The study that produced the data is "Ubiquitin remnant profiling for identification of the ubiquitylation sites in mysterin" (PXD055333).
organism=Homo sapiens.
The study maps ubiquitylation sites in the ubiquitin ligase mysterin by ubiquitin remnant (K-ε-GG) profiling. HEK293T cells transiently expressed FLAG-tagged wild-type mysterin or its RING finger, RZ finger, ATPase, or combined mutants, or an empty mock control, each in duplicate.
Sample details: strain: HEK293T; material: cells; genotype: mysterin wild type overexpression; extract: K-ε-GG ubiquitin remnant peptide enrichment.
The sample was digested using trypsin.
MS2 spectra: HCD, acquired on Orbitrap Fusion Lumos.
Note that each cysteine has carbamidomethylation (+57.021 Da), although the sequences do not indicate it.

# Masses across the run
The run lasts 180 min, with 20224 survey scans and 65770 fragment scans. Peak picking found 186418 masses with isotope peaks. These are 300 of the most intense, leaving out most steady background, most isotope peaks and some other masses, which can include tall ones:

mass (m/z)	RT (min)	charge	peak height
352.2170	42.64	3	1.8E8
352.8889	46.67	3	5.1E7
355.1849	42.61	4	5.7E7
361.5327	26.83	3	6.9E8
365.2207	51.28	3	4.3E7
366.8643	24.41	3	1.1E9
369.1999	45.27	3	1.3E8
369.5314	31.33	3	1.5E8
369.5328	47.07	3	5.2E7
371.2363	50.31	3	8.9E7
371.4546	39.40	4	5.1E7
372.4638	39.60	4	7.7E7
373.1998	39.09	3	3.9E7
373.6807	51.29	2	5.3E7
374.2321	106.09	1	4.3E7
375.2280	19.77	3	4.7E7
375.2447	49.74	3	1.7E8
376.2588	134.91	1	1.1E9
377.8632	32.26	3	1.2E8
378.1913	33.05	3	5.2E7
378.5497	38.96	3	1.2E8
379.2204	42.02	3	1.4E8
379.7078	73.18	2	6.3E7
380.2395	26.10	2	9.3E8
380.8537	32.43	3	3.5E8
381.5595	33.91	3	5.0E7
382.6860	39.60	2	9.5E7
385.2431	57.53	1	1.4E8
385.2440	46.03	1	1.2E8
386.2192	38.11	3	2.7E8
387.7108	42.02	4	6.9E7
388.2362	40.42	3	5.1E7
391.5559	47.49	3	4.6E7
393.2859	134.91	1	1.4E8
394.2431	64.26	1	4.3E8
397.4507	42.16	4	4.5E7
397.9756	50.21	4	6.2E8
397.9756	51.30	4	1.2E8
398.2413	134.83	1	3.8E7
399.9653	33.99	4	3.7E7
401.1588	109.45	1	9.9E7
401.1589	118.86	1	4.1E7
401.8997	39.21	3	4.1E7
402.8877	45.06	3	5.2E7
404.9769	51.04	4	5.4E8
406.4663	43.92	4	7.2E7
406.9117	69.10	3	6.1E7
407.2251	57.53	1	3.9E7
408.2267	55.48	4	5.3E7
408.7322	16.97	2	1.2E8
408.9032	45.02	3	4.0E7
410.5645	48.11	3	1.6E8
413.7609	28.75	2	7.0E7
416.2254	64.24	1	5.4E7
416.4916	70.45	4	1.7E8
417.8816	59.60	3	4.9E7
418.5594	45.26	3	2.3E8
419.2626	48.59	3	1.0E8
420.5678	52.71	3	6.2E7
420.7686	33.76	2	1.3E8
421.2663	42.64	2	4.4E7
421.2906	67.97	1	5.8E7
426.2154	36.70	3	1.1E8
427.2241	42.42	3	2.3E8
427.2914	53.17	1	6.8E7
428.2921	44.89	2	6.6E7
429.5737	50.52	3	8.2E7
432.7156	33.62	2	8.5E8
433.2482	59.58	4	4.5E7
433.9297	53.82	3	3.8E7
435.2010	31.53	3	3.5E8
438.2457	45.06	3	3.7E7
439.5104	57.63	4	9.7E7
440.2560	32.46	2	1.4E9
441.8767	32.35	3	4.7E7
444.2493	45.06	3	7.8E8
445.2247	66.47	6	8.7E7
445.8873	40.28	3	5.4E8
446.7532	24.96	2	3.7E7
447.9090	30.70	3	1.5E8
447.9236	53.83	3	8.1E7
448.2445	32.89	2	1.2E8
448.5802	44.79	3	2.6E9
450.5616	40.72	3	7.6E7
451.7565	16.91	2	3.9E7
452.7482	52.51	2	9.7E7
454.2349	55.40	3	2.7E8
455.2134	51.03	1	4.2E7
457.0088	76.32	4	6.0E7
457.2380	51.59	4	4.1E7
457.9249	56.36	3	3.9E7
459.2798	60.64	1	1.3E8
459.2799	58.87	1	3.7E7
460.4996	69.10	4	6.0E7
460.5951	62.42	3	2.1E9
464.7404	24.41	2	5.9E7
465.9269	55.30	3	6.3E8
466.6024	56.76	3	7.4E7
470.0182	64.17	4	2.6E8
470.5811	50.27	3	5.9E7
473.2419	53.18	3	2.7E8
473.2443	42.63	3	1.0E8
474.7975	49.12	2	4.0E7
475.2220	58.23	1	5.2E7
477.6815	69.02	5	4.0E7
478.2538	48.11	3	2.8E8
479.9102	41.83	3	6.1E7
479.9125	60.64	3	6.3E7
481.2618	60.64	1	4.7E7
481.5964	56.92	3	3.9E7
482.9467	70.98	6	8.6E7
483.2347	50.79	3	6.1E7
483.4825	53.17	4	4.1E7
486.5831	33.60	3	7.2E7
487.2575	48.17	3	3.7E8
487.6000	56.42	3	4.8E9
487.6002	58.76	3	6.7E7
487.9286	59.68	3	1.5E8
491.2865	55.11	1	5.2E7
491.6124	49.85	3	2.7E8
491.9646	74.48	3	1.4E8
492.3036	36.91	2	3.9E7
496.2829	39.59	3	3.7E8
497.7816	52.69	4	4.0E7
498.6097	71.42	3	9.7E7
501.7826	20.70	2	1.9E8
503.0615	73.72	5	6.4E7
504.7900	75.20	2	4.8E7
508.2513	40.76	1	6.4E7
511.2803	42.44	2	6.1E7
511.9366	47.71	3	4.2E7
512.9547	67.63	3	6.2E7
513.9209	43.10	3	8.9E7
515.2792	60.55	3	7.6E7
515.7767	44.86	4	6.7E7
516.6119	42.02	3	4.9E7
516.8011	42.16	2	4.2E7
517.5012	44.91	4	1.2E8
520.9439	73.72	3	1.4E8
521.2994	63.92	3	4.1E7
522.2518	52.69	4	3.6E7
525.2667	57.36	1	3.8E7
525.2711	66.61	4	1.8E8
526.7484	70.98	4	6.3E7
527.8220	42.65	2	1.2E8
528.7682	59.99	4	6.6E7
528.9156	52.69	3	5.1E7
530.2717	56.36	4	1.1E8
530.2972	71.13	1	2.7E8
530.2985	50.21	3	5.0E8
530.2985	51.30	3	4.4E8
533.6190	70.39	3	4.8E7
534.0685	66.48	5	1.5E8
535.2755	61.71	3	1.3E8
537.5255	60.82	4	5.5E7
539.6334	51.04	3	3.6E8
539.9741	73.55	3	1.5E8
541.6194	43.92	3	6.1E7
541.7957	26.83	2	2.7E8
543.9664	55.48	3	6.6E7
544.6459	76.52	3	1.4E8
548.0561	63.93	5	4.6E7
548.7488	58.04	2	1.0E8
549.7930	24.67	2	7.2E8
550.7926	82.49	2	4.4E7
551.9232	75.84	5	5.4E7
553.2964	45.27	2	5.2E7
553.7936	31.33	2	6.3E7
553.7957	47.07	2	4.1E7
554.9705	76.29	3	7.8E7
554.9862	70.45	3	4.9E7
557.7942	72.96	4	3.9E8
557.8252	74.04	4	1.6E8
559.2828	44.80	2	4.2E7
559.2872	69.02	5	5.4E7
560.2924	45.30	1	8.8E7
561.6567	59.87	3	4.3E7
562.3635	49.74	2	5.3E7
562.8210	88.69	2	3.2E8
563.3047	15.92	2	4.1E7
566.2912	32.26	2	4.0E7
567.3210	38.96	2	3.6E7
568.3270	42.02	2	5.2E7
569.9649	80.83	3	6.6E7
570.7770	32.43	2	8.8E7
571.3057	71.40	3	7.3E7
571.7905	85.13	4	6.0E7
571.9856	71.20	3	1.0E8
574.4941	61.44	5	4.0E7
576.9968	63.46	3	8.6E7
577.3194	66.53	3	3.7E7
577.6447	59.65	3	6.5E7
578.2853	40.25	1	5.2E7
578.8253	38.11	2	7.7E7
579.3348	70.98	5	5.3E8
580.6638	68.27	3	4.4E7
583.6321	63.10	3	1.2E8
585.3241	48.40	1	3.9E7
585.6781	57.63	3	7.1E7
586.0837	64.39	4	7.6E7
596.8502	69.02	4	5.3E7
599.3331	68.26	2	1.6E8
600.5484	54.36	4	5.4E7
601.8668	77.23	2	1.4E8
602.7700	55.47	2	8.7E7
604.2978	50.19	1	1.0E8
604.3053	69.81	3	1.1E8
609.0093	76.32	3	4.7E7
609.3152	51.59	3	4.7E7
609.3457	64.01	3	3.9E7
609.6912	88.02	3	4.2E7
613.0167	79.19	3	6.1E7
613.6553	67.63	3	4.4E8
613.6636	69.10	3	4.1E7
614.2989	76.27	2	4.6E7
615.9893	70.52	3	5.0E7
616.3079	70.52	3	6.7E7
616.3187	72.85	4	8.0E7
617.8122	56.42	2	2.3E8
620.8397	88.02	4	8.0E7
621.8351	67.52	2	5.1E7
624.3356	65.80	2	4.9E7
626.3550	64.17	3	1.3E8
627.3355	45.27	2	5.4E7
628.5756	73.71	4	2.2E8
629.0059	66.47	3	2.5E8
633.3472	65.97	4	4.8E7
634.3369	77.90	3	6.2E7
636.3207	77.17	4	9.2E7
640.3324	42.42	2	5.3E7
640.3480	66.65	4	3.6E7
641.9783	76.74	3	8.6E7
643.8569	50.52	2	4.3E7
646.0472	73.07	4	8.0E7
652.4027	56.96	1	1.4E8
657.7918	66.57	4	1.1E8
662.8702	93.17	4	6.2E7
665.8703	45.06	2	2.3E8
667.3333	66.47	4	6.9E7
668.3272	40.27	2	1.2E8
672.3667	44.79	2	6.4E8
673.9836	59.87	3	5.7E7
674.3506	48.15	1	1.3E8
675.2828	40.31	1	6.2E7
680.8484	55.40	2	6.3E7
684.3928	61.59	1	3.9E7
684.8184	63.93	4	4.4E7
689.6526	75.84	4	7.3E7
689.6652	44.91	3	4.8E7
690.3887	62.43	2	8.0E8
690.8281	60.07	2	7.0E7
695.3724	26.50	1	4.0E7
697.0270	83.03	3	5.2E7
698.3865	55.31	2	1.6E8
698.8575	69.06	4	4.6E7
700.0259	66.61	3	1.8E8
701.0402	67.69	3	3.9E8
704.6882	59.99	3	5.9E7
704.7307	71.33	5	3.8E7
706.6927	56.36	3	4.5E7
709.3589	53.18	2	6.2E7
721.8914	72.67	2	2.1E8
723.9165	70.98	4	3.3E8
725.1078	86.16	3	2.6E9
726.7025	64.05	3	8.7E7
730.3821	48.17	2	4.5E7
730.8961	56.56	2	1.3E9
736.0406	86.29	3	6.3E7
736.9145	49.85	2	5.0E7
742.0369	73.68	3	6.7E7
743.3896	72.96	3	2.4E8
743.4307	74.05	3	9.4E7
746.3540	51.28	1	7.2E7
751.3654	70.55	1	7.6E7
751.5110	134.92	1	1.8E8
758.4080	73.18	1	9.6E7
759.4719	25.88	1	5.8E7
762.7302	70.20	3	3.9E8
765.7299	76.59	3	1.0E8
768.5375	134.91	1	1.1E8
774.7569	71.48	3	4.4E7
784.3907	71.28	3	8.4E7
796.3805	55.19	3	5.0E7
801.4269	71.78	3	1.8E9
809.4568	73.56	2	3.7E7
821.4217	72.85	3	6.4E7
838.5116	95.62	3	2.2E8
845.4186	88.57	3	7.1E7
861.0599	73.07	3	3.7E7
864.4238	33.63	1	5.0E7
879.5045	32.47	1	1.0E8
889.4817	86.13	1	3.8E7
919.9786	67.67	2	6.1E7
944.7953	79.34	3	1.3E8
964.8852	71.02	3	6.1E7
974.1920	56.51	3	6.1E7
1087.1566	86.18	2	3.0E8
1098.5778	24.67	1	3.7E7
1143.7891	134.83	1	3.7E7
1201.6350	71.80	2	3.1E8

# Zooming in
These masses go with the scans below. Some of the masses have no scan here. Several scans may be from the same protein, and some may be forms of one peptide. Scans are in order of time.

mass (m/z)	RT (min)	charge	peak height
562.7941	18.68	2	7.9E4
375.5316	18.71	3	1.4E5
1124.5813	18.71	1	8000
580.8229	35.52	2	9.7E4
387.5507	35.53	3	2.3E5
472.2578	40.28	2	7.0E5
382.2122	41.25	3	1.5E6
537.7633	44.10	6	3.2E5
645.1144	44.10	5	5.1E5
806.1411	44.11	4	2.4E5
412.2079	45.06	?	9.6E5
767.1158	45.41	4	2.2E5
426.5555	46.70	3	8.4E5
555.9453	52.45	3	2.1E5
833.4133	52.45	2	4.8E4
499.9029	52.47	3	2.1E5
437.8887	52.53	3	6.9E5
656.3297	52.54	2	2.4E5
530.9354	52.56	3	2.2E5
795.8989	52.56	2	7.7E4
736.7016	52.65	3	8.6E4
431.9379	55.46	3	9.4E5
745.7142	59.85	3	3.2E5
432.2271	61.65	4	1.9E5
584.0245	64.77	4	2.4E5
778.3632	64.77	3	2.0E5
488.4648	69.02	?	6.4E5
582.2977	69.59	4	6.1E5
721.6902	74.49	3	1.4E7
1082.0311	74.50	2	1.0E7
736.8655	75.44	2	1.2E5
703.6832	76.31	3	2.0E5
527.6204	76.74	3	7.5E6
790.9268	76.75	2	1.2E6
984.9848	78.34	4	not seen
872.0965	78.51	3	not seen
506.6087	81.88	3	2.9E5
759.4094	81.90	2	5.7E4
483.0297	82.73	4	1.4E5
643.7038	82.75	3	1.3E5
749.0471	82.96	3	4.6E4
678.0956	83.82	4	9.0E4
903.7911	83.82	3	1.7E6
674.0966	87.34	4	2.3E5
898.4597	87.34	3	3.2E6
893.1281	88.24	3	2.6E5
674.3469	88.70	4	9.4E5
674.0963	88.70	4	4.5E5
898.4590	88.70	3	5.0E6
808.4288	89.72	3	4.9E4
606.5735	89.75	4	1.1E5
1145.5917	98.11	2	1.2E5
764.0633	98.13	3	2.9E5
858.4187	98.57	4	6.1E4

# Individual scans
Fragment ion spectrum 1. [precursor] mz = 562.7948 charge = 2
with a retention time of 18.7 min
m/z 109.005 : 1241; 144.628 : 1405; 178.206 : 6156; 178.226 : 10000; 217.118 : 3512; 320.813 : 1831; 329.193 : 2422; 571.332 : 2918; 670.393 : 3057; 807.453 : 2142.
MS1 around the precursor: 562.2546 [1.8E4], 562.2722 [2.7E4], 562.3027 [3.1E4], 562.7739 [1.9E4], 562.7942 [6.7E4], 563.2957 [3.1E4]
Annotation: y3 329.193 | y4 571.332 | y5 670.393 | y6 807.453
Likeliest peptide: TESHVK[+114.0429]PGR (confidence 99%)

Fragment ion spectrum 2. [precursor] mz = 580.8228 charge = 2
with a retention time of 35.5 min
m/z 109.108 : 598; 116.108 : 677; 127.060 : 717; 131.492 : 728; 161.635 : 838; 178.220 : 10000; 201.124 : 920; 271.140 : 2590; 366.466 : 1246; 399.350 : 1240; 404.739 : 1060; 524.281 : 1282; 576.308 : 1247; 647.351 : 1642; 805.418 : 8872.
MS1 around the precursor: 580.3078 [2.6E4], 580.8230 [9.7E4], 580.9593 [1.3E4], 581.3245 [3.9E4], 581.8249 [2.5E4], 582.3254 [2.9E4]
Annotation: y5 576.308 | y6 647.351 | y8 805.418 | y9^2 524.281
Likeliest peptide: LK[+114.0429]SAASLNSR (confidence 90%)

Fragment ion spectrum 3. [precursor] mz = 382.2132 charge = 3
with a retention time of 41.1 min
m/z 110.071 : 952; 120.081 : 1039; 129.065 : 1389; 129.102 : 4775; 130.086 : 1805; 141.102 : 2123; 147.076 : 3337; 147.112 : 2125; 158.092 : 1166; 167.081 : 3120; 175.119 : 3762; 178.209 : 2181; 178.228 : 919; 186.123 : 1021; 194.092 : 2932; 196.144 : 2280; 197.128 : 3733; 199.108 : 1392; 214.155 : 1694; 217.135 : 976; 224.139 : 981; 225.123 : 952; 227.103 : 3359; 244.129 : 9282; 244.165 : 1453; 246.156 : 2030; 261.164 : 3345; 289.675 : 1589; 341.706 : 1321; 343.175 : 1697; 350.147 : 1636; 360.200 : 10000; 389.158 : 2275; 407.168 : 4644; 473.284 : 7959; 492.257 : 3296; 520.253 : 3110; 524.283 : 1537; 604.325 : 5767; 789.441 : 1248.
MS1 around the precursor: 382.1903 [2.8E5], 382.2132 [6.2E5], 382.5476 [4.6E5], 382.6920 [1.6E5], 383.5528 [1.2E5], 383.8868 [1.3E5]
Annotation: y1 175.119 | y2 246.156 | y3 360.200 | y4 473.284 | y5 604.325 | y1-NH3 158.092 | y3-NH3 343.175 | b2-H2O 224.139 | b2-NH3 225.123 | b4-NH3 524.283 | a2 214.155
Likeliest peptide: QIGK[+114.0429]MLNAR (confidence 99%)

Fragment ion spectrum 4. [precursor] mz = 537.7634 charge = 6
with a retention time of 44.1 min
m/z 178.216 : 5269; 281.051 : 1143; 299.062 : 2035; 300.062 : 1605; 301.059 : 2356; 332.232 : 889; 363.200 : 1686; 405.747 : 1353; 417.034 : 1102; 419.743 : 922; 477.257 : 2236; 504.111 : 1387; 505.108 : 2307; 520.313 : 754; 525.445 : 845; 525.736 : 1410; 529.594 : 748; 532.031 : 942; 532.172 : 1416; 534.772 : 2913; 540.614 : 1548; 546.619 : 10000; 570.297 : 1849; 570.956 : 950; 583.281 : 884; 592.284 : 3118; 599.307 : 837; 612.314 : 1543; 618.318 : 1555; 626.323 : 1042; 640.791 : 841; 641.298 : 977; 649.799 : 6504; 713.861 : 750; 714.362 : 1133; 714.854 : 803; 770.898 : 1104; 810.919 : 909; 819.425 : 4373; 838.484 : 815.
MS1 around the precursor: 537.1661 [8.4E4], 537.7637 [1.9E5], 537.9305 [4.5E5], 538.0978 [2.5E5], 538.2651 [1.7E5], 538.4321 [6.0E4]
Annotation: y3 332.232 | y12^2 714.362 | y13^2 770.898 | y14^2 819.425 | y14^3 546.619 | y15^3 570.297 | y16^3 599.307 | y17^3 618.318 | b5 626.323 | b6^2 363.200 | b7 838.484 | b7^2 419.743 | b8^2 477.257 | b9^2 534.772 | b10^2 592.284 | b11^2 649.799 | y14-NH3^2 810.919 | b10-H2O^2 583.281 | b11-H2O^2 640.791 | b11-H2O^2 M+1 641.298
Likeliest peptide: RKPEDVLDDDDAGSAPLK[+114.0429]SSGQHQNDKGK (confidence 95%)

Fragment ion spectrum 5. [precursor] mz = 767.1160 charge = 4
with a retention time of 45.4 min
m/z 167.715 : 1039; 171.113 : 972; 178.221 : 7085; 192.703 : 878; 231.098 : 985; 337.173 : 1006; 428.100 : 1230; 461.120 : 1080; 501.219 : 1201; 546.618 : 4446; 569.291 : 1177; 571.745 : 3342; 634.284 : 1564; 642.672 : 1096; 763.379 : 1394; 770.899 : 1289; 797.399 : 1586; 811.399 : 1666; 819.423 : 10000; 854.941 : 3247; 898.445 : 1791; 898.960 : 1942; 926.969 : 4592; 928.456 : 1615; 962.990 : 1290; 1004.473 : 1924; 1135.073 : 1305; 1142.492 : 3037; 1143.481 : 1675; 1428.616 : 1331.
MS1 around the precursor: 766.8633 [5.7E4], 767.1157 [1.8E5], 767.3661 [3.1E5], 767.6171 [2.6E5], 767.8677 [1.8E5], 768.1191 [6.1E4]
Annotation: y13^2 770.899 | y14^2 819.423 | y14^3 546.618 | y15^2 854.941 | y16^2 898.445 | y17^2 926.969 | b5 569.291 | b7 797.399 | b10 1142.492 | b10^2 571.745 | b14 1428.616 | DDDD internal 461.120
Likeliest peptide: KPEDVLDDDDAGSAPLK[+114.0429]SSGQHQNDKGK (confidence 35%); or KPEDVLDDDDAGSAPLKSSGQHQNDK[+114.0429]GK (confidence 35%); or KPEDVLDDDDAGSAPLKSSGQHQNDKGK[+114.0429] (confidence 15%)

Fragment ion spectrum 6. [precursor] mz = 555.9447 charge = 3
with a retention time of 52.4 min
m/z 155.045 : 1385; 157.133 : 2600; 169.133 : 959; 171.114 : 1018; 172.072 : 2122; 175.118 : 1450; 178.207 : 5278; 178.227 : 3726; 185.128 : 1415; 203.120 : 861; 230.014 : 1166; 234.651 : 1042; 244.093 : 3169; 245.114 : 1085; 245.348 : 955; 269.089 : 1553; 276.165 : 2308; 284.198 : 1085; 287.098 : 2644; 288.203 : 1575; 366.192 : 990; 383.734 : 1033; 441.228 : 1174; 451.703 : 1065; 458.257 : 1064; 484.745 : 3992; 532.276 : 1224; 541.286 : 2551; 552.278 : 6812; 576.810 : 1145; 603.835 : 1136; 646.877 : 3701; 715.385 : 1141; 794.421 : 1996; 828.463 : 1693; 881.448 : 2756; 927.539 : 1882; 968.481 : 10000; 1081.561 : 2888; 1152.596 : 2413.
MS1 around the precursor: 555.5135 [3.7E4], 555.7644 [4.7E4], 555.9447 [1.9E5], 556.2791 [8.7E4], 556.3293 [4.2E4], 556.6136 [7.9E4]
Annotation: y1 175.118 | y2 276.165 | y4 552.278 | y5 794.421 | y6 881.448 | y6^2 441.228 | y7 968.481 | y7^2 484.745 | y8 1081.561 | y8^2 541.286 | y9 1152.596 | y9^2 576.810 | b2 172.072 | b3 287.098 | y8-H2O^2 532.276 | b2-NH3 155.045 | b3-H2O 269.089 | AI-CO internal 157.133 | VA internal 171.114 | AI internal 185.128 | DQ internal 244.093 | VAI internal 284.198
Likeliest peptide: GNDQVAISSK[+114.0429]FETR (confidence 99%)

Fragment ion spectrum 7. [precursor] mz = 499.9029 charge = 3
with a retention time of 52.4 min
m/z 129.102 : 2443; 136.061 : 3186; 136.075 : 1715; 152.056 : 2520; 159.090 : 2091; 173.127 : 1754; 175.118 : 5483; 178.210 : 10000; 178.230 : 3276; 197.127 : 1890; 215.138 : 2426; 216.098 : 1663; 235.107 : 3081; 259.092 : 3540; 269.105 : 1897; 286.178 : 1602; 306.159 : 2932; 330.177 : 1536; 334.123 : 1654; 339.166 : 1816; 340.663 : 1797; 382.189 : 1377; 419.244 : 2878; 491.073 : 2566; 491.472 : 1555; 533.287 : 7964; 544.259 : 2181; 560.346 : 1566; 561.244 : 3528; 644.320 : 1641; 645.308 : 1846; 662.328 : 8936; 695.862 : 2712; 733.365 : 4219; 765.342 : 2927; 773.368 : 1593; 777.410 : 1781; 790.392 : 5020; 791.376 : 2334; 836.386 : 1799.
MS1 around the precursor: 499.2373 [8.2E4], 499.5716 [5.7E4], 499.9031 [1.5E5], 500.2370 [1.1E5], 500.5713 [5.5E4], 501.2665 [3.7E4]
Annotation: y1 175.118 | y2 306.159 | y3 419.244 | y4 533.287 | y5 662.328 | y6 733.365 | y7 790.392 | b2 330.177 | b4 561.244 | b6 765.342 | y5-H2O 644.320 | y5-NH3 645.308 | y7-NH3 773.368
Likeliest peptide: SK[+114.0429]ACFGAENLMR (confidence 99%)

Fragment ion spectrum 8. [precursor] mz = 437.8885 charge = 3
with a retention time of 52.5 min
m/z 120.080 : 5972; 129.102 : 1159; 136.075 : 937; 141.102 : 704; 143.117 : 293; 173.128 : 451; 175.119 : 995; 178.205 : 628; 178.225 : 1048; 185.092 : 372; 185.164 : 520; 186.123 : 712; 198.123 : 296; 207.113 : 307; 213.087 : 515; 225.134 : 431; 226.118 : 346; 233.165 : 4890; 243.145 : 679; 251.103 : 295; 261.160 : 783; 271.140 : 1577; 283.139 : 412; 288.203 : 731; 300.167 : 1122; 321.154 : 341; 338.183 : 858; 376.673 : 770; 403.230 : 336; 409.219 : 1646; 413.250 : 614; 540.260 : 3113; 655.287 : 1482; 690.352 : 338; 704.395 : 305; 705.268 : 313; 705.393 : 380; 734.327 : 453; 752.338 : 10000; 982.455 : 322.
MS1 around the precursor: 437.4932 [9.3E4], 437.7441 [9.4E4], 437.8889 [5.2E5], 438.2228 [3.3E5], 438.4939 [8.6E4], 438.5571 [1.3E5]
Annotation: y1 175.119 | y2 338.183 | y3 409.219 | y4 540.260 | y5 655.287 | y6 752.338 | y6^2 376.673 | b2 261.160 | y2-NH3 321.154 | y6-H2O 734.327 | b3-H2O 300.167 | a2 233.165 | PD-CO internal 185.092 | PD internal 213.087 | IGK[+114.0429] internal 413.250 | imm(F) 120.080 | imm(Y) 136.075
Likeliest peptide: FIGK[+114.0429]PDMAYR (confidence 99%)

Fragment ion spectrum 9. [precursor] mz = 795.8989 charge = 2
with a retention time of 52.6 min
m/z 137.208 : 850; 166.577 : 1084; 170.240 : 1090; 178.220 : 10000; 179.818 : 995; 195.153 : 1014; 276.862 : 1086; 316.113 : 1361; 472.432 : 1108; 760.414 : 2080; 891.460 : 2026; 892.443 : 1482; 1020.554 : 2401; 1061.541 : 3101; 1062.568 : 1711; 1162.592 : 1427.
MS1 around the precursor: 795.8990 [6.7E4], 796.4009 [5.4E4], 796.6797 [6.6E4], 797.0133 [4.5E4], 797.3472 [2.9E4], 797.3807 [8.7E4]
Annotation: y6 760.414 | y7 891.460 | y9 1061.541 | y10 1162.592 | b3 316.113
Likeliest peptide: GEELTGLMAGSQK[+114.0429]R (confidence 90%)

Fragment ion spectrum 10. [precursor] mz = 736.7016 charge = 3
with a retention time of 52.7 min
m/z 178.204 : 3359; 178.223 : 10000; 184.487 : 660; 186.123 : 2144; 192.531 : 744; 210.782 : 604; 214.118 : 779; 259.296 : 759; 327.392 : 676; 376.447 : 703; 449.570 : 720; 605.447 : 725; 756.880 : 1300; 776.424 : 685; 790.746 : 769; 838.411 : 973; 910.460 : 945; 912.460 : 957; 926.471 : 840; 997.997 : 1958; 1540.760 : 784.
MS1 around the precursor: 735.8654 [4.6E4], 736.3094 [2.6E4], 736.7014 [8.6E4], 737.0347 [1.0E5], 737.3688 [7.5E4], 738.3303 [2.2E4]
Annotation: y12^2 756.880 | y13^2 838.411 | y16^2 997.997 | b2 214.118 | a2 186.123
Likeliest peptide: NVATFYAQQGTLHEQK[+114.0429]MK (confidence 45%); or NVATFYAQQGTLHEQKMK[+114.0429] (confidence 15%)

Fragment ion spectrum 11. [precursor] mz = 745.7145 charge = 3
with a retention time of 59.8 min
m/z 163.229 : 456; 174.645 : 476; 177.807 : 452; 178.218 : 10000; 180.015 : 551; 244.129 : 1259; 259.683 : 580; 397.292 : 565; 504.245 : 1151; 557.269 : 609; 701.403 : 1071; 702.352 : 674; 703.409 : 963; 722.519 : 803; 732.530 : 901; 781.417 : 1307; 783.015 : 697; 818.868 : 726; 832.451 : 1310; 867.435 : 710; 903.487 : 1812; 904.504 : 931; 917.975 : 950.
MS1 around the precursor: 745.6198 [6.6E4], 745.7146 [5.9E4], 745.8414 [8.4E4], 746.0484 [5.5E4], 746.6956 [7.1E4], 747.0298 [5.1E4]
Annotation: y6 703.409 | y7 832.451 | y8 903.487 | y15^2 867.435
Likeliest peptide: ASTK[+114.0429]VEVDMEKAESLQVTR (confidence 40%); or ASTKVEVDMEK[+114.0429]AESLQVTR (confidence 15%)

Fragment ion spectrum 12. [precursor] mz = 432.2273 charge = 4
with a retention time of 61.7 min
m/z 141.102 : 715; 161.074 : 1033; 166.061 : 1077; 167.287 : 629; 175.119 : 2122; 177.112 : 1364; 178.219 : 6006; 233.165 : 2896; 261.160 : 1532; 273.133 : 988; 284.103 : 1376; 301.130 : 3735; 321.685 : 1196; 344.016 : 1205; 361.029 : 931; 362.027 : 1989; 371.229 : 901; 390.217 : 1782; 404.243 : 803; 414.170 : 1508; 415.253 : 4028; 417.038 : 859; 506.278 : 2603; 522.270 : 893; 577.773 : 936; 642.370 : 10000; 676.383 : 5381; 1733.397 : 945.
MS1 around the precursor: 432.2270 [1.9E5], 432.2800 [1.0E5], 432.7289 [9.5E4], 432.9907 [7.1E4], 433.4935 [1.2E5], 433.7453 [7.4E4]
Annotation: y1 175.119 | y5 642.370 | y5^2 321.685 | y6^2 390.217 | b2 261.160 | b4 522.270 | a2 233.165
Likeliest peptide: FIFNYVYHPK[+114.0429]GAR (confidence 90%)

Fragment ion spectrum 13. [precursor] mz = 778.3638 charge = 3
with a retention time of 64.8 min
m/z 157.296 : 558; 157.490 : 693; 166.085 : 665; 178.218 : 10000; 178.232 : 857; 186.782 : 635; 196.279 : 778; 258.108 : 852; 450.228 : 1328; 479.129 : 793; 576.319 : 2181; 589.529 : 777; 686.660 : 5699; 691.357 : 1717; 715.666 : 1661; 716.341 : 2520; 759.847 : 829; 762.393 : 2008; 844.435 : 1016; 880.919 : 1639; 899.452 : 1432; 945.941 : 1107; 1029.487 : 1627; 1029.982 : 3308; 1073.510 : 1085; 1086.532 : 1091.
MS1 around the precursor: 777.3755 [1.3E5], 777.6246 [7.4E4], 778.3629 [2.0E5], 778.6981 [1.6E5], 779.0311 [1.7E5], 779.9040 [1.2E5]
Annotation: y7 691.357 | y8 762.393 | y9 899.452 | y9^2 450.228 | y13^2 716.341 | y14^2 759.847 | y15^2 880.919 | y18^2 1029.487 | y18^3 686.660 | y19^3 715.666 | b3-H2O 258.108 | y18^2 M+1 1029.982
Likeliest peptide: TSSPAEK[+114.0429]SCSVWHAASGLMGR (confidence 90%)

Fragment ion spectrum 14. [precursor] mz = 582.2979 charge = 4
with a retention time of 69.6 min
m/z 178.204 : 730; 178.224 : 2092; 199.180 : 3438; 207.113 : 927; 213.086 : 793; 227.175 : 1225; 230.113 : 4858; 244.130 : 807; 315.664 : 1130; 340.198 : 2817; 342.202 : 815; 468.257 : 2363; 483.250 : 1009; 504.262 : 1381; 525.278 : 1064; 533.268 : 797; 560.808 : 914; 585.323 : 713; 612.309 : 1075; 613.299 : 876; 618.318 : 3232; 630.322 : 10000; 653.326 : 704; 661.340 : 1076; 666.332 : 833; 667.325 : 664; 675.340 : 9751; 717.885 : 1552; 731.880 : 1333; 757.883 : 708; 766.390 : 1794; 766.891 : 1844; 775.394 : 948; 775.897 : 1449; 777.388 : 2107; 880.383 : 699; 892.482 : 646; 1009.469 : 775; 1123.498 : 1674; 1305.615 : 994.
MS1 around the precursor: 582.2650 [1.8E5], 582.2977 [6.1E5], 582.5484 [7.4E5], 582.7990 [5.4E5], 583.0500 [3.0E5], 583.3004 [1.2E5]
Annotation: none made
Likeliest peptide: unassigned

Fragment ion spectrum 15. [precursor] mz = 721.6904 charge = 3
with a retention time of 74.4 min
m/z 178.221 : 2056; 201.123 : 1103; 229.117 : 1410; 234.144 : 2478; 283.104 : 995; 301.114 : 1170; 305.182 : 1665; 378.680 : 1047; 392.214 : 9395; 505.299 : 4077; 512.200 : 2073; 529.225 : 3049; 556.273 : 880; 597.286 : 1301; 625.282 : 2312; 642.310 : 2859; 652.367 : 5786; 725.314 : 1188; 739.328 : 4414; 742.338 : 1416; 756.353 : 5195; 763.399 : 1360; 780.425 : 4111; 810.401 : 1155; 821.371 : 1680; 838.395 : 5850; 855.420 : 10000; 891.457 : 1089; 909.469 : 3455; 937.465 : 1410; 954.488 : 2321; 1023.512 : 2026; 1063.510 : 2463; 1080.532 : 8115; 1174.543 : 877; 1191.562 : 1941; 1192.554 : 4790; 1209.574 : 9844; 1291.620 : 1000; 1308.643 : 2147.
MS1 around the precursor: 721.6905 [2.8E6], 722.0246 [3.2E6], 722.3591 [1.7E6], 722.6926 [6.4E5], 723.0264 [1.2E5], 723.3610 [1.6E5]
Annotation: y2 234.144 | y3 305.182 | y4 392.214 | y5 505.299 | y6 652.367 | y7 780.425 | y8 909.469 | y9 1023.512 | y10 1080.532 | y11 1209.574 | y12 1308.643 | b5 529.225 | b6 642.310 | b7 756.353 | b8 855.420 | b9 954.488 | y7-NH3 763.399 | y8-H2O 891.457 | y10-NH3 1063.510 | y11-H2O 1191.562 | y11-NH3 1192.554 | y12-NH3 1291.620 | b5-NH3 512.200 | b6-NH3 625.282 | b7-NH3 739.328 | b8-NH3 838.395 | b9-NH3 937.465 | IS internal 201.123 | VE internal 229.117 | EGN-H2O internal 283.104 | EGN internal 301.114
Likeliest peptide: LGEDNINVVEGNEQFISASK (confidence 99%)

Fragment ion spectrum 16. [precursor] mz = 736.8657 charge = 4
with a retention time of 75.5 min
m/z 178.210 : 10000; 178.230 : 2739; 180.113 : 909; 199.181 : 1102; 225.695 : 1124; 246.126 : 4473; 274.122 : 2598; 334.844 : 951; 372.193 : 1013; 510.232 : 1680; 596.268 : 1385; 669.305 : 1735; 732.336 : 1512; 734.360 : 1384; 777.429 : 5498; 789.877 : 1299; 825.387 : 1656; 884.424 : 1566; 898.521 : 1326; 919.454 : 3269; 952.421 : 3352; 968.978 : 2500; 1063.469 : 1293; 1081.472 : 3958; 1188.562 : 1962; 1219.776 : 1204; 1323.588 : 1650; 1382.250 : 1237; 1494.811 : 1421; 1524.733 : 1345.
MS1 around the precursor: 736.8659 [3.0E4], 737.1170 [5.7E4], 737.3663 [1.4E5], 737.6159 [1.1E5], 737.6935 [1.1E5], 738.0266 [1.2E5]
Annotation: y6 777.429 | b11^2 669.305 | b13^2 789.877 | b14^2 825.387
Likeliest peptide: MEHVQADHELFLQAFEK[+114.0429]PTQIYR (confidence 60%)

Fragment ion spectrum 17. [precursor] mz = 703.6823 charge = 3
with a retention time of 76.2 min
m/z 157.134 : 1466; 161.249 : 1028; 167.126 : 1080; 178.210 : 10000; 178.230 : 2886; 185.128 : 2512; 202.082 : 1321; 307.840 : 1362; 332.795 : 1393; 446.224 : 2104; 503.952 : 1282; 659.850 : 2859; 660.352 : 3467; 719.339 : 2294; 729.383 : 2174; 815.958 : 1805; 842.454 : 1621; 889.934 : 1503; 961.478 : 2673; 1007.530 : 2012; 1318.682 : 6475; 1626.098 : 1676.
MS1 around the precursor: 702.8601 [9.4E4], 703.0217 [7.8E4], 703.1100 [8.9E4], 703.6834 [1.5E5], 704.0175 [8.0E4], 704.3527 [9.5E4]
Annotation: y4 446.224 | y6 719.339 | y7 961.478 | y10 1318.682 | y10^2 659.850 | b2 185.128 | a2 157.134 | y10^2 M+1 660.352
Likeliest peptide: IAEESNFPFIK[+114.0429]ICSPDK (confidence 90%)

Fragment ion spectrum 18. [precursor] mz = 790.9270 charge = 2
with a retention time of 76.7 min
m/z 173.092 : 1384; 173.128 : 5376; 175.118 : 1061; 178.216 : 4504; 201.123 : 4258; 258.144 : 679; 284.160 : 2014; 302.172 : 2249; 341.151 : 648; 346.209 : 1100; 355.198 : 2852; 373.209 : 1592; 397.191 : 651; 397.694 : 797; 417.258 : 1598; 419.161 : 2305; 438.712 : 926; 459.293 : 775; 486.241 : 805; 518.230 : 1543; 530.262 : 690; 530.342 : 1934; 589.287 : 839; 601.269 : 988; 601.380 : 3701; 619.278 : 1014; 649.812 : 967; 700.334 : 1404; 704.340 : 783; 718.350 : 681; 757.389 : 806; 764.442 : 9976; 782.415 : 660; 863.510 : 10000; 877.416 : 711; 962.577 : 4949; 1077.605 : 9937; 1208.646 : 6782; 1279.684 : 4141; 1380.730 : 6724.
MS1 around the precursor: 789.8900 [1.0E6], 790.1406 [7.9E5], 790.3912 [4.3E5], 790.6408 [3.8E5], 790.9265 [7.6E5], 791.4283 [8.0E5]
Annotation: y1 175.118 | y2 417.258 | y3 530.342 | y4 601.380 | y5 764.442 | y6 863.510 | y7 962.577 | y8 1077.605 | y9 1208.646 | y10 1279.684 | y11 1380.730 | b2 201.123 | b3 302.172 | b4 373.209 | b6 619.278 | b7 718.350 | b3-H2O 284.160 | b4-H2O 355.198 | b5-H2O 486.241 | b6-H2O 601.269 | b7-H2O 700.334 | a2 173.128 | p-NH3^2 782.415 | TA internal 173.092 | TAMD internal 419.161
Likeliest peptide: TVTAMDVVYALK[+114.0429]R (confidence 99%)

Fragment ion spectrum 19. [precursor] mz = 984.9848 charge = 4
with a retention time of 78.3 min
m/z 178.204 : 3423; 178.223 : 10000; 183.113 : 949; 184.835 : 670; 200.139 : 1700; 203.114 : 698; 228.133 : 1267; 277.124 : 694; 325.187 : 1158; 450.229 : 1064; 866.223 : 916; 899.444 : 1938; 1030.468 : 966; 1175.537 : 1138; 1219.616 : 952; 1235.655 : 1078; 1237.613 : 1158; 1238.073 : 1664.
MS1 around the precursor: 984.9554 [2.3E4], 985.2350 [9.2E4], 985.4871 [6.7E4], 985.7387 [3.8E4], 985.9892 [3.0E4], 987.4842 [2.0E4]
Annotation: y8 899.444 | y8^2 450.229 | y10 1175.537 | y23^2 1238.073 | b2 228.133 | b3 325.187 | a2 200.139
Likeliest peptide: QVPLNPDLNQTK[+114.0429]PGNFPSLAVSSNEFEPSNSHMVK (confidence 60%)

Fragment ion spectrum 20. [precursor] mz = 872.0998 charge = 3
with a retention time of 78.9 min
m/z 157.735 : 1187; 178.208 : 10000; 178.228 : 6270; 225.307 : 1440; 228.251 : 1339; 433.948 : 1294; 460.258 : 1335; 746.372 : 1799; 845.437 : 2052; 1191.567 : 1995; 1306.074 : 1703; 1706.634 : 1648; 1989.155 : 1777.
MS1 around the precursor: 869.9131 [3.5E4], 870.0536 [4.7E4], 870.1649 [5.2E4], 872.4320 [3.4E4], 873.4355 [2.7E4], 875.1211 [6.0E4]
Annotation: y6 746.372 | y7 845.437 | y10 1191.567
Likeliest peptide: K[+114.0429]IFDDAYKSQLSCVVVDDIER (confidence 35%); or KIFDDAYK[+114.0429]SQLSCVVVDDIER (confidence 20%)

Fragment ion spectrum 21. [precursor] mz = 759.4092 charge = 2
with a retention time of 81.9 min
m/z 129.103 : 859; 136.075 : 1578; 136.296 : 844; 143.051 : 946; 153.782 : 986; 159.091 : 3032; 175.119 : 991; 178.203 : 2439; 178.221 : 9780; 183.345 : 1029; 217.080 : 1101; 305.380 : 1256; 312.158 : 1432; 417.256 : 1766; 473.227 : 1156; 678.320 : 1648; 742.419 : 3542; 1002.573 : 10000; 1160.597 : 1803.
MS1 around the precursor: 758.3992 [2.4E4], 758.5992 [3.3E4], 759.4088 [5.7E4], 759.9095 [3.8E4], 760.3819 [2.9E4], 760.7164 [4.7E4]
Annotation: y1 175.119 | y2 417.256 | y7 1002.573 | b2 217.080 | b3-H2O 312.158 | imm(W) 159.091
Likeliest peptide: ESLWPFLIDK[+114.0429]R (confidence 90%)

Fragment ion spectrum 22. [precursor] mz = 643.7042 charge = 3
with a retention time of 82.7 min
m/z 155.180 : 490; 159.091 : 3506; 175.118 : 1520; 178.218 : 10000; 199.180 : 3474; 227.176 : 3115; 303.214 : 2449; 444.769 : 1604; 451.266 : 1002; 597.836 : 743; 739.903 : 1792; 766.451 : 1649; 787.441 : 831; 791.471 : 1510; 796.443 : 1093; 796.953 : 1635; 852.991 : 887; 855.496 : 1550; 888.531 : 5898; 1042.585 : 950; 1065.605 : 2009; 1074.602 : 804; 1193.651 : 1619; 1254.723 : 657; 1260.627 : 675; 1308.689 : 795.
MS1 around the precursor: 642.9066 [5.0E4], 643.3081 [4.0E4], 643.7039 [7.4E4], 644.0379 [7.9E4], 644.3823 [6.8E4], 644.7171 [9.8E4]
Annotation: y1 175.118 | y2 303.214 | y6 791.471 | y7 888.531 | y7^2 444.769 | y8 1074.602 | b7 855.496 | imm(W) 159.091
Likeliest peptide: IGIK[+114.0429]ESLWPFLIDKR (confidence 90%)

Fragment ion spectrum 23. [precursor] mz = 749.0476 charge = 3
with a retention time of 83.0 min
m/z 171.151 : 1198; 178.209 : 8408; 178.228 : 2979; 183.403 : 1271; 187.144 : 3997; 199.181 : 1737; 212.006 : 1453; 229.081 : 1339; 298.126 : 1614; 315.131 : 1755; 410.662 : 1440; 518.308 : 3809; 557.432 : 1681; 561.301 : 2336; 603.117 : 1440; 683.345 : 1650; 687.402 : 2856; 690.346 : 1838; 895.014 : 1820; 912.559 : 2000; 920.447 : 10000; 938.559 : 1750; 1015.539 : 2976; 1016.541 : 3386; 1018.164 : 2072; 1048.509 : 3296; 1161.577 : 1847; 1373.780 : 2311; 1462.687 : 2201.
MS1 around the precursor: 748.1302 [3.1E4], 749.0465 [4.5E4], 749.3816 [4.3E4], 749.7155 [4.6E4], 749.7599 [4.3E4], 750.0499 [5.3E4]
Annotation: y4 518.308 | y8 920.447 | y9 1048.509 | y10 1161.577 | y12 1462.687 | b3 315.131 | b11-NH3^2 683.345
Likeliest peptide: ENALK[+114.0429]IWDLQGSEEPVFR (confidence 90%)

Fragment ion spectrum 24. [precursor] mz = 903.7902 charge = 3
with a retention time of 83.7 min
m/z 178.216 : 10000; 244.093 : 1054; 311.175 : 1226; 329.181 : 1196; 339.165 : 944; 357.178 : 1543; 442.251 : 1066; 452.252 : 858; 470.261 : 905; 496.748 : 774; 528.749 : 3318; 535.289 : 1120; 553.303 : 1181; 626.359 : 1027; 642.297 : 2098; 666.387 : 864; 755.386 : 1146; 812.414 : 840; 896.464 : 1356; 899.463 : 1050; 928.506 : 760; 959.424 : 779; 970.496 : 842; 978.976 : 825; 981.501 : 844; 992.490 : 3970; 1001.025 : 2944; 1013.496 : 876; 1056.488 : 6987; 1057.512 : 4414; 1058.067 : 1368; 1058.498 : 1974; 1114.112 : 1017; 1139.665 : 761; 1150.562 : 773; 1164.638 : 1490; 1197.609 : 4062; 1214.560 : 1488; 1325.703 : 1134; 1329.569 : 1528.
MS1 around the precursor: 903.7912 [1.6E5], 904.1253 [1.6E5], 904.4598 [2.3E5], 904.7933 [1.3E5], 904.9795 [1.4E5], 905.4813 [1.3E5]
Annotation: y6 642.297 | y7 755.386 | y9 959.424 | y10 1056.488 | y10^2 528.749 | y12 1214.560 | y13 1329.569 | y20^2 1013.496 | b3 244.093 | b4 357.178 | b5 470.261 | y10-CH4SO 992.490 | y10-CH4SO^2 496.748 | y12-CH4SO 1150.562 | y20-CH4SO^2 981.501 | b4-H2O 339.165 | b5-H2O 452.252 | b6-H2O 553.303 | b7-H2O 666.387 | a4 329.181
Likeliest peptide: EGGLLTLAGAK[+114.0429]AALDGTPGM[+15.9949]IGYGM[+15.9949]AK (confidence 90%)

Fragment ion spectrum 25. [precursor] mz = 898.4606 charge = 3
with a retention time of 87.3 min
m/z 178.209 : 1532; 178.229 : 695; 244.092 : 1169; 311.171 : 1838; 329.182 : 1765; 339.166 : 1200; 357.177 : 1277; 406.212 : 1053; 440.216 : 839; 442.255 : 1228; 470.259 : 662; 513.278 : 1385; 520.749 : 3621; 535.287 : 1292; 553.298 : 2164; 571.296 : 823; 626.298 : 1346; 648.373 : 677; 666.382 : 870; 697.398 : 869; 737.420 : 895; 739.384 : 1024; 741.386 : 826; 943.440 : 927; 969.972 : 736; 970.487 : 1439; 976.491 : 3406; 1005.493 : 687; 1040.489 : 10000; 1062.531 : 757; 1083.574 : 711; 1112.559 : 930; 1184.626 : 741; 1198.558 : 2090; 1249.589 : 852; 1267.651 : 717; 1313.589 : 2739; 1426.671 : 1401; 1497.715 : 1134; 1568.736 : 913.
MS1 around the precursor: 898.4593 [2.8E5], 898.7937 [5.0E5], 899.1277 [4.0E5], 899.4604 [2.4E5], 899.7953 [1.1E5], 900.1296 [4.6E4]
Compared with scan 24, this peptide measures about 15.99 Da lighter. Shared peaks include scan 24's b3, b4 and b5. Shifted by that mass, divided by the ion's charge: that scan's y6 to 626.298, y7 to 739.384, y9 to 943.440, y10 to 1040.489, y10^2 to 520.749.
Annotation: y4 406.212 | y6 626.298 | y7 739.384 | y9 943.440 | y10 1040.489 | y10^2 520.749 | y12 1198.558 | y13 1313.589 | y14 1426.671 | y15 1497.715 | y16 1568.736 | y19^2 969.972 | y20^2 1005.493 | y22^2 1112.559 | b3 244.092 | b4 357.177 | b5 470.259 | y10-CH4SO 976.491 | y13-CH4SO 1249.589 | b4-H2O 339.166 | b6-H2O 553.298 | b7-H2O 666.382 | b8-H2O 737.420 | a4 329.182
Likeliest peptide: EGGLLTLAGAK[+114.0429]AALDGTPGM[+15.9949]IGYGMAK (confidence 99%)

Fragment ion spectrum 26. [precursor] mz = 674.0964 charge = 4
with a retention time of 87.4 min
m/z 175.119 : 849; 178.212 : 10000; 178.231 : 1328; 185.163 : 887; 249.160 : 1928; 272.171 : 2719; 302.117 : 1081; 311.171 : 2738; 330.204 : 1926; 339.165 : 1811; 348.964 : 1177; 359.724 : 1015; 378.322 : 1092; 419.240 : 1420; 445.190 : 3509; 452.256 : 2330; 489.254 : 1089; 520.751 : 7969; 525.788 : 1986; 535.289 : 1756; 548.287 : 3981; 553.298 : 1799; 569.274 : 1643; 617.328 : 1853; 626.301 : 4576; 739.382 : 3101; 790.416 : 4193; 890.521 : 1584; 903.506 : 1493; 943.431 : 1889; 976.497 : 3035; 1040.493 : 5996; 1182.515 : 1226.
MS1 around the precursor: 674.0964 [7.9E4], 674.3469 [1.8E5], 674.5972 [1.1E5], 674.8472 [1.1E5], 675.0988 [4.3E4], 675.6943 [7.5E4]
Same neutral mass as scan 25, at another charge and at about the same time. Recurring here: scan 25's y6, y7, y9, y10 and y10^2.
Annotation: y5 569.274 | y6 626.301 | y7 739.382 | y9 943.431 | y10 1040.493 | y10^2 520.751 | y10-CH4SO 976.497 | b4-H2O 339.165 | b5-H2O 452.256 | b6-H2O 553.298 | PGM[+15.9949] internal 302.117
Likeliest peptide: EGGLLTLAGAK[+114.0429]AALDGTPGM[+15.9949]IGYGMAK (confidence 60%)

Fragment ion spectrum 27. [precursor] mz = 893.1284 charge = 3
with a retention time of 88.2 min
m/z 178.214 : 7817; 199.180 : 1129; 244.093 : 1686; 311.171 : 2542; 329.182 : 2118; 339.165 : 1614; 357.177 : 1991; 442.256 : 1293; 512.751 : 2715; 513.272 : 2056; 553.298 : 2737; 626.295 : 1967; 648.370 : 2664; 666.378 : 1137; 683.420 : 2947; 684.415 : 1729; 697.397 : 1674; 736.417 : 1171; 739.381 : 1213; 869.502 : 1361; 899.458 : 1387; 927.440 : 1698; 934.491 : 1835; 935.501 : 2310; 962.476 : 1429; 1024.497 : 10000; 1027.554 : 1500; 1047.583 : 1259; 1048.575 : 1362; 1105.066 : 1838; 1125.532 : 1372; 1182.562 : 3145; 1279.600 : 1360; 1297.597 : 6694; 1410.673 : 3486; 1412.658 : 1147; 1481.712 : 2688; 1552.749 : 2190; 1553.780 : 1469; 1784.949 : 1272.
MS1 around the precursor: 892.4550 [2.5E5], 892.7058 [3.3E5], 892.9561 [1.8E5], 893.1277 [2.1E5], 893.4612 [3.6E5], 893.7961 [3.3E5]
Compared with scan 25, this peptide measures about 16.00 Da lighter. Shared peaks include that scan's b3, b4, y6 and y7. Shifted by that mass, divided by the ion's charge: that scan's y9 to 927.440, y10 to 1024.497, y10^2 to 512.751, y12 to 1182.562, y13 to 1297.597.
Annotation: y6 626.295 | y7 739.381 | y9 927.440 | y10 1024.497 | y10^2 512.751 | y11 1125.532 | y12 1182.562 | y13 1297.597 | y14 1410.673 | y15 1481.712 | y16 1552.749 | b3 244.093 | b4 357.177 | b4-H2O 339.165 | b6-H2O 553.298 | b7-H2O 666.378 | a4 329.182
Likeliest peptide: EGGLLTLAGAK[+114.0429]AALDGTPGMIGYGMAK (confidence 90%)

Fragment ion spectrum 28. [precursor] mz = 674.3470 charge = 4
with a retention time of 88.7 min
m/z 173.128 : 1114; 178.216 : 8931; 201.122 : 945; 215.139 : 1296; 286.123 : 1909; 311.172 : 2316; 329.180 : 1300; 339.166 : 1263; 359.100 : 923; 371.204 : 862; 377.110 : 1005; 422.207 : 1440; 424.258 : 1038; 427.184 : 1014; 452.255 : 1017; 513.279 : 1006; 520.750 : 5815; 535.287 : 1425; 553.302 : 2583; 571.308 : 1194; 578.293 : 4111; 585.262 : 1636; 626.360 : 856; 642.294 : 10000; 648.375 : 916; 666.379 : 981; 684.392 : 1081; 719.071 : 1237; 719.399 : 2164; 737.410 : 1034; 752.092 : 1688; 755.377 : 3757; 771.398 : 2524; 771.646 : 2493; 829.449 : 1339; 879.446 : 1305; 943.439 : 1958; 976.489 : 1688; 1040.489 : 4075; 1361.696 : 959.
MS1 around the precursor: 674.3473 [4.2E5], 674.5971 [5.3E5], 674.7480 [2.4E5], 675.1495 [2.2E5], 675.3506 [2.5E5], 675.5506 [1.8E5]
Annotation: y4 422.207 | y5 585.262 | y6 642.294 | y7 755.377 | y9 943.439 | y10 1040.489 | y10^2 520.750 | b6 571.308 | b7 684.392 | y2-NH3 201.122 | y6-CH4SO 578.293 | y9-CH4SO 879.446 | y10-CH4SO 976.489 | b4-H2O 339.166 | b5-H2O 452.255 | b6-H2O 553.302 | b7-H2O 666.379 | b8-H2O 737.410 | LT internal 215.139 | PGM internal 286.123 | GAK[+114.0429] internal 371.204
Likeliest peptide: EGGLLTLAGAK[+114.0429]AALDGTPGMIGYGM[+15.9949]AK with an M+1 precursor (confidence 90%)

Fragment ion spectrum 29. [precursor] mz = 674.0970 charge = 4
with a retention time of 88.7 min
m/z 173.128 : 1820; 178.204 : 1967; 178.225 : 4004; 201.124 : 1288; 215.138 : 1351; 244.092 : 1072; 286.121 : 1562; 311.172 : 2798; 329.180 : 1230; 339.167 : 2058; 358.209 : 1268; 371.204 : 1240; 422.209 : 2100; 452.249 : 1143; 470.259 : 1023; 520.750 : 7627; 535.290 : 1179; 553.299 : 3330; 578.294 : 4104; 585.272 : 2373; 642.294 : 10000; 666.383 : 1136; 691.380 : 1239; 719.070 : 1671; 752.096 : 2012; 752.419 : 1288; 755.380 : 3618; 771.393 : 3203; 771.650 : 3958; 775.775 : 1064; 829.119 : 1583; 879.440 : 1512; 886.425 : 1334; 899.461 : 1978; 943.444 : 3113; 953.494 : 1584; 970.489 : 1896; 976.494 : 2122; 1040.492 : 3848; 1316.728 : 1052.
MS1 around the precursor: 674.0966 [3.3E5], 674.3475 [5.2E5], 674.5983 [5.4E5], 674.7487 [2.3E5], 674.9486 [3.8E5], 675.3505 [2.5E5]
The same neutral mass as scan 25, at another charge. A modification may sit on another residue here, which would move the fragments between the two sites. The peaks in common include scan 25's b3, b5, y9, y10 and y10^2.
Annotation: y4 422.209 | y5 585.272 | y6 642.294 | y7 755.380 | y8 886.425 | y9 943.444 | y10 1040.492 | y10^2 520.750 | b3 244.092 | b5 470.259 | y2-NH3 201.124 | y4-CH4SO 358.209 | y6-CH4SO 578.294 | y7-CH4SO 691.380 | y9-CH4SO 879.440 | y10-CH4SO 976.494 | b4-H2O 339.167 | b5-H2O 452.249 | b6-H2O 553.299 | b7-H2O 666.383 | LT internal 215.138 | PGM internal 286.121 | GAK[+114.0429] internal 371.204
Likeliest peptide: EGGLLTLAGAK[+114.0429]AALDGTPGMIGYGM[+15.9949]AK (confidence 90%)

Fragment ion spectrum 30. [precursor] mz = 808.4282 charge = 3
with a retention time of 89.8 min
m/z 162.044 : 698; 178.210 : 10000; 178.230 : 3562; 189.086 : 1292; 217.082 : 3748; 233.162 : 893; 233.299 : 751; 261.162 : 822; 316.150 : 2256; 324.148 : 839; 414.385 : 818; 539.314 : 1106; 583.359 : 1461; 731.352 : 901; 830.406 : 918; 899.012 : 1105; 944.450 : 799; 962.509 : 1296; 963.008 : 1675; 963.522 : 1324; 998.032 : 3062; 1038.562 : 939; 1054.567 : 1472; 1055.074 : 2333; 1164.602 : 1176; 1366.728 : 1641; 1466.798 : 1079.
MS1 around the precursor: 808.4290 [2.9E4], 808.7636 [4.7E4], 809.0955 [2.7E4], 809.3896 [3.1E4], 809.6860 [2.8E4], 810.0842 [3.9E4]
Annotation: y4 539.314 | y10 1366.728 | y15^2 962.509 | y16^2 998.032 | y17^2 1054.567 | b2 217.082 | b3 316.150 | a2 189.086 | y15^2 M+1 963.008 | y17^2 M+1 1055.074
Likeliest peptide: SEVLAEESIVCLQK[+114.0429]ALNHLR (confidence 90%)

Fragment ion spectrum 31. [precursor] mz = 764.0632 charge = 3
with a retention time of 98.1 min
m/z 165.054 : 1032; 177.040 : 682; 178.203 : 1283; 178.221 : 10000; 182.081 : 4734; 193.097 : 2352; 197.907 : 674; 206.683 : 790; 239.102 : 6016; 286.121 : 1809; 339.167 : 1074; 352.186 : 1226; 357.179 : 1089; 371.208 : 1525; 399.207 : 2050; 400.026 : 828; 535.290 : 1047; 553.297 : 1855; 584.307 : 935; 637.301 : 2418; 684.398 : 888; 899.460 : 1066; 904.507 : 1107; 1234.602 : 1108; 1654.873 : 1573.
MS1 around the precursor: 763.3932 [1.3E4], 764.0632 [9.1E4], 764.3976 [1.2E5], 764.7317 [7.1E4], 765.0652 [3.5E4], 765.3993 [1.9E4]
Against scan 27, the neutral mass is about 387.20 Da lighter. The peaks in common include scan 27's b4. Shifted by that mass: scan 27's y6 to 239.102 (y2 here), y7 to 352.186 (y3 here), y10 to 637.301 (y6 here).
Annotation: y1 182.081 | y2 239.102 | y3 352.186 | y6 637.301 | b4 357.179 | b7 684.398 | b4-H2O 339.167 | b6-H2O 553.297 | PGM internal 286.121 | PGMI internal 399.207
Likeliest peptide: EGGLLTLAGAK[+114.0429]AALDGTPGMIGY (confidence 90%)

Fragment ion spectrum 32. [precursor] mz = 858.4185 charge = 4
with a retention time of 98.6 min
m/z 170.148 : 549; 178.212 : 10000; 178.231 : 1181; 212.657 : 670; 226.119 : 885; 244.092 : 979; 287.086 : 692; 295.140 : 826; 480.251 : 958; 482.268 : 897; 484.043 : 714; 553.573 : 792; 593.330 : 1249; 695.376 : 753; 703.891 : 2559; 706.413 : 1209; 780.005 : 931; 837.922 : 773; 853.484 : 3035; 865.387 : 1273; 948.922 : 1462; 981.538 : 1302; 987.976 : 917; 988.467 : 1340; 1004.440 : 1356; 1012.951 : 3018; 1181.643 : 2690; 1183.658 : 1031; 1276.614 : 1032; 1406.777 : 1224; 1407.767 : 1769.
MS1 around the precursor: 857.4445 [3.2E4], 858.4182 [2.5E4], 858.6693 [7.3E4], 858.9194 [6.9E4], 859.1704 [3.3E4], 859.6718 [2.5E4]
Annotation: y4 480.251 | y5 593.330 | y6 706.413 | y7 853.484 | y8 981.538 | y10 1181.643 | y12 1406.777 | y12^2 703.891 | b2 244.092 | b8 865.387 | b15^2 948.922 | b16^2 1012.951 | y8-H2O^2 482.268 | y12-NH3^2 695.376 | b16-NH3^2 1004.440 | QP internal 226.119
Likeliest peptide: DQN[+0.9840]GNHVVQK[+114.0429]CIECVQPQSLQFIIDAFK (confidence 70%); or DQNGN[+0.9840]HVVQK[+114.0429]CIECVQPQSLQFIIDAFK (confidence 15%)

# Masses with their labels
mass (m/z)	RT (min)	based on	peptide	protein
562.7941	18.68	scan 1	TESHVK[+114.0429]PGR	SNAP47
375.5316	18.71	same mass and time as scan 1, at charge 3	TESHVK[+114.0429]PGR	SNAP47
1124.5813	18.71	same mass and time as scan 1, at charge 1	TESHVK[+114.0429]PGR	SNAP47
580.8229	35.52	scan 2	LK[+114.0429]SAASLNSR	PRSS1 of Bos taurus, a contaminant
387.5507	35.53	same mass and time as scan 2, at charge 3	LK[+114.0429]SAASLNSR	PRSS1 of Bos taurus, a contaminant
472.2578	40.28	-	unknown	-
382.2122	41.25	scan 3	QIGK[+114.0429]MLNAR	NSF
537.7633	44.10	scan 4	RKPEDVLDDDDAGSAPLK[+114.0429]SSGQHQNDKGK	BSG
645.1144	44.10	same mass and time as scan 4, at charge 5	RKPEDVLDDDDAGSAPLK[+114.0429]SSGQHQNDKGK	BSG
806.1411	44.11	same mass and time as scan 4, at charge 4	RKPEDVLDDDDAGSAPLK[+114.0429]SSGQHQNDKGK	BSG
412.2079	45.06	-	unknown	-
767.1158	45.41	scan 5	KPEDVLDDDDAGSAPLK[+114.0429]SSGQHQNDKGK (site uncertain)	BSG
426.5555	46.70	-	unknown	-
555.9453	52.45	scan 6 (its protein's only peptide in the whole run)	GNDQVAISSK[+114.0429]FETR	ERCC2 (rests on one peptide)
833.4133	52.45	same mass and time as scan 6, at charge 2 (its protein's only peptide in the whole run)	GNDQVAISSK[+114.0429]FETR	ERCC2 (rests on one peptide)
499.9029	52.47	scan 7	SK[+114.0429]ACFGAENLMR	GNL3L
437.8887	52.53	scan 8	FIGK[+114.0429]PDMAYR	SNAP47
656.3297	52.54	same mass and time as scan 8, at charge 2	FIGK[+114.0429]PDMAYR	SNAP47
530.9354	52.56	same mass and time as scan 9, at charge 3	GEELTGLMAGSQK[+114.0429]R	SNAP47
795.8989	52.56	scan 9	GEELTGLMAGSQK[+114.0429]R	SNAP47
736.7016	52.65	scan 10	NVATFYAQQGTLHEQK[+114.0429]MK (only a guess)	N4BP2, if the peptide is right
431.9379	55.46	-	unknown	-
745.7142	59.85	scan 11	ASTK[+114.0429]VEVDMEKAESLQVTR (only a guess)	NSF, if the peptide is right
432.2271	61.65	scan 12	FIFNYVYHPK[+114.0429]GAR	SUZ12
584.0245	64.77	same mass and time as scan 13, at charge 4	TSSPAEK[+114.0429]SCSVWHAASGLMGR	SNAP47
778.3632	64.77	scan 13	TSSPAEK[+114.0429]SCSVWHAASGLMGR	SNAP47
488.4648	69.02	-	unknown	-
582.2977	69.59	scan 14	unknown	-
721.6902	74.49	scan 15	LGEDNINVVEGNEQFISASK	PRSS1 of Bos taurus, a contaminant
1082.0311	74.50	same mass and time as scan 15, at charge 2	LGEDNINVVEGNEQFISASK	PRSS1 of Bos taurus, a contaminant
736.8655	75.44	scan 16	MEHVQADHELFLQAFEK[+114.0429]PTQIYR (uncertain)	SUZ12, if the peptide is right
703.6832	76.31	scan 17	IAEESNFPFIK[+114.0429]ICSPDK	NSF
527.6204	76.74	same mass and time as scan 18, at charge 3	TVTAMDVVYALK[+114.0429]R	H4C1
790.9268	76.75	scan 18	TVTAMDVVYALK[+114.0429]R	H4C1
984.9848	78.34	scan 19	QVPLNPDLNQTK[+114.0429]PGNFPSLAVSSNEFEPSNSHMVK (uncertain)	SUZ12, if the peptide is right
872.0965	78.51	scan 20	K[+114.0429]IFDDAYKSQLSCVVVDDIER (only a guess)	NSF, if the peptide is right
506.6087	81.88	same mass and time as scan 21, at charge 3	ESLWPFLIDK[+114.0429]R	MAT2B
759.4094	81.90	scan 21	ESLWPFLIDK[+114.0429]R	MAT2B
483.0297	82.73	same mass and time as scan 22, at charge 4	IGIK[+114.0429]ESLWPFLIDKR	MAT2B
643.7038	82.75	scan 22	IGIK[+114.0429]ESLWPFLIDKR	MAT2B
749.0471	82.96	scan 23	ENALK[+114.0429]IWDLQGSEEPVFR	WDR74
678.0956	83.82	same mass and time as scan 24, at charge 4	EGGLLTLAGAK[+114.0429]AALDGTPGM[+15.9949]IGYGM[+15.9949]AK	QDPR
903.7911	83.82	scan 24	EGGLLTLAGAK[+114.0429]AALDGTPGM[+15.9949]IGYGM[+15.9949]AK	QDPR
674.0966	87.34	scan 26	EGGLLTLAGAK[+114.0429]AALDGTPGM[+15.9949]IGYGMAK (uncertain)	QDPR, if the peptide is right
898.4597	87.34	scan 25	EGGLLTLAGAK[+114.0429]AALDGTPGM[+15.9949]IGYGMAK	QDPR
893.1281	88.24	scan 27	EGGLLTLAGAK[+114.0429]AALDGTPGMIGYGMAK	QDPR
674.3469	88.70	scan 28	EGGLLTLAGAK[+114.0429]AALDGTPGMIGYGM[+15.9949]AK with an M+1 precursor	QDPR
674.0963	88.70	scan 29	EGGLLTLAGAK[+114.0429]AALDGTPGMIGYGM[+15.9949]AK	QDPR
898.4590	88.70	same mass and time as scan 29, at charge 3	EGGLLTLAGAK[+114.0429]AALDGTPGMIGYGM[+15.9949]AK	QDPR
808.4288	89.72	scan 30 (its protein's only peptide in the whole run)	SEVLAEESIVCLQK[+114.0429]ALNHLR	PRC1 (rests on one peptide)
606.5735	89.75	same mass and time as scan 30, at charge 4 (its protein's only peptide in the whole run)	SEVLAEESIVCLQK[+114.0429]ALNHLR	PRC1 (rests on one peptide)
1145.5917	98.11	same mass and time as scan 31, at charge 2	EGGLLTLAGAK[+114.0429]AALDGTPGMIGY	QDPR
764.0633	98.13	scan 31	EGGLLTLAGAK[+114.0429]AALDGTPGMIGY	QDPR
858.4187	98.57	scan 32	DQN[+0.9840]GNHVVQK[+114.0429]CIECVQPQSLQFIIDAFK (uncertain)	PUM1 (or a close relative)

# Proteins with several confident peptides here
- Scans 1, 8, 9 and 13: 4 peptides of Synaptosomal-associated protein 47 (SNAP47, Q5SQN1). These scans cover residues 164-177, 266-274, 317-326 and 361-381 of its 464 residues.
- Scans 2 and 15: 2 peptides of Serine protease 1 (PRSS1, P00760, Bos taurus), a common contaminant. These scans cover residues 73-92 and 113-122 of its 246 residues.
- Scans 3 and 17: 2 peptides of Vesicle-fusing ATPase (NSF, P46459). These scans cover residues 272-280 and 556-572 of its 744 residues. Scans 11 and 20 may belong here too.
- Scans 4 and 5: 2 peptides of Basigin (BSG, P35613). These scans cover residues 349-377 of its 385 residues.
- Scans 21 and 22: 2 peptides of Methionine adenosyltransferase 2 subunit beta (MAT2B, Q9NZL9). These scans cover residues 313-327 of its 334 residues.
- Scans 24, 25, 27, 28, 29 and 31: 2 peptides of Dihydropteridine reductase (QDPR, P09417). These scans cover residues 128-154 of its 244 residues. Scan 26 may belong here too.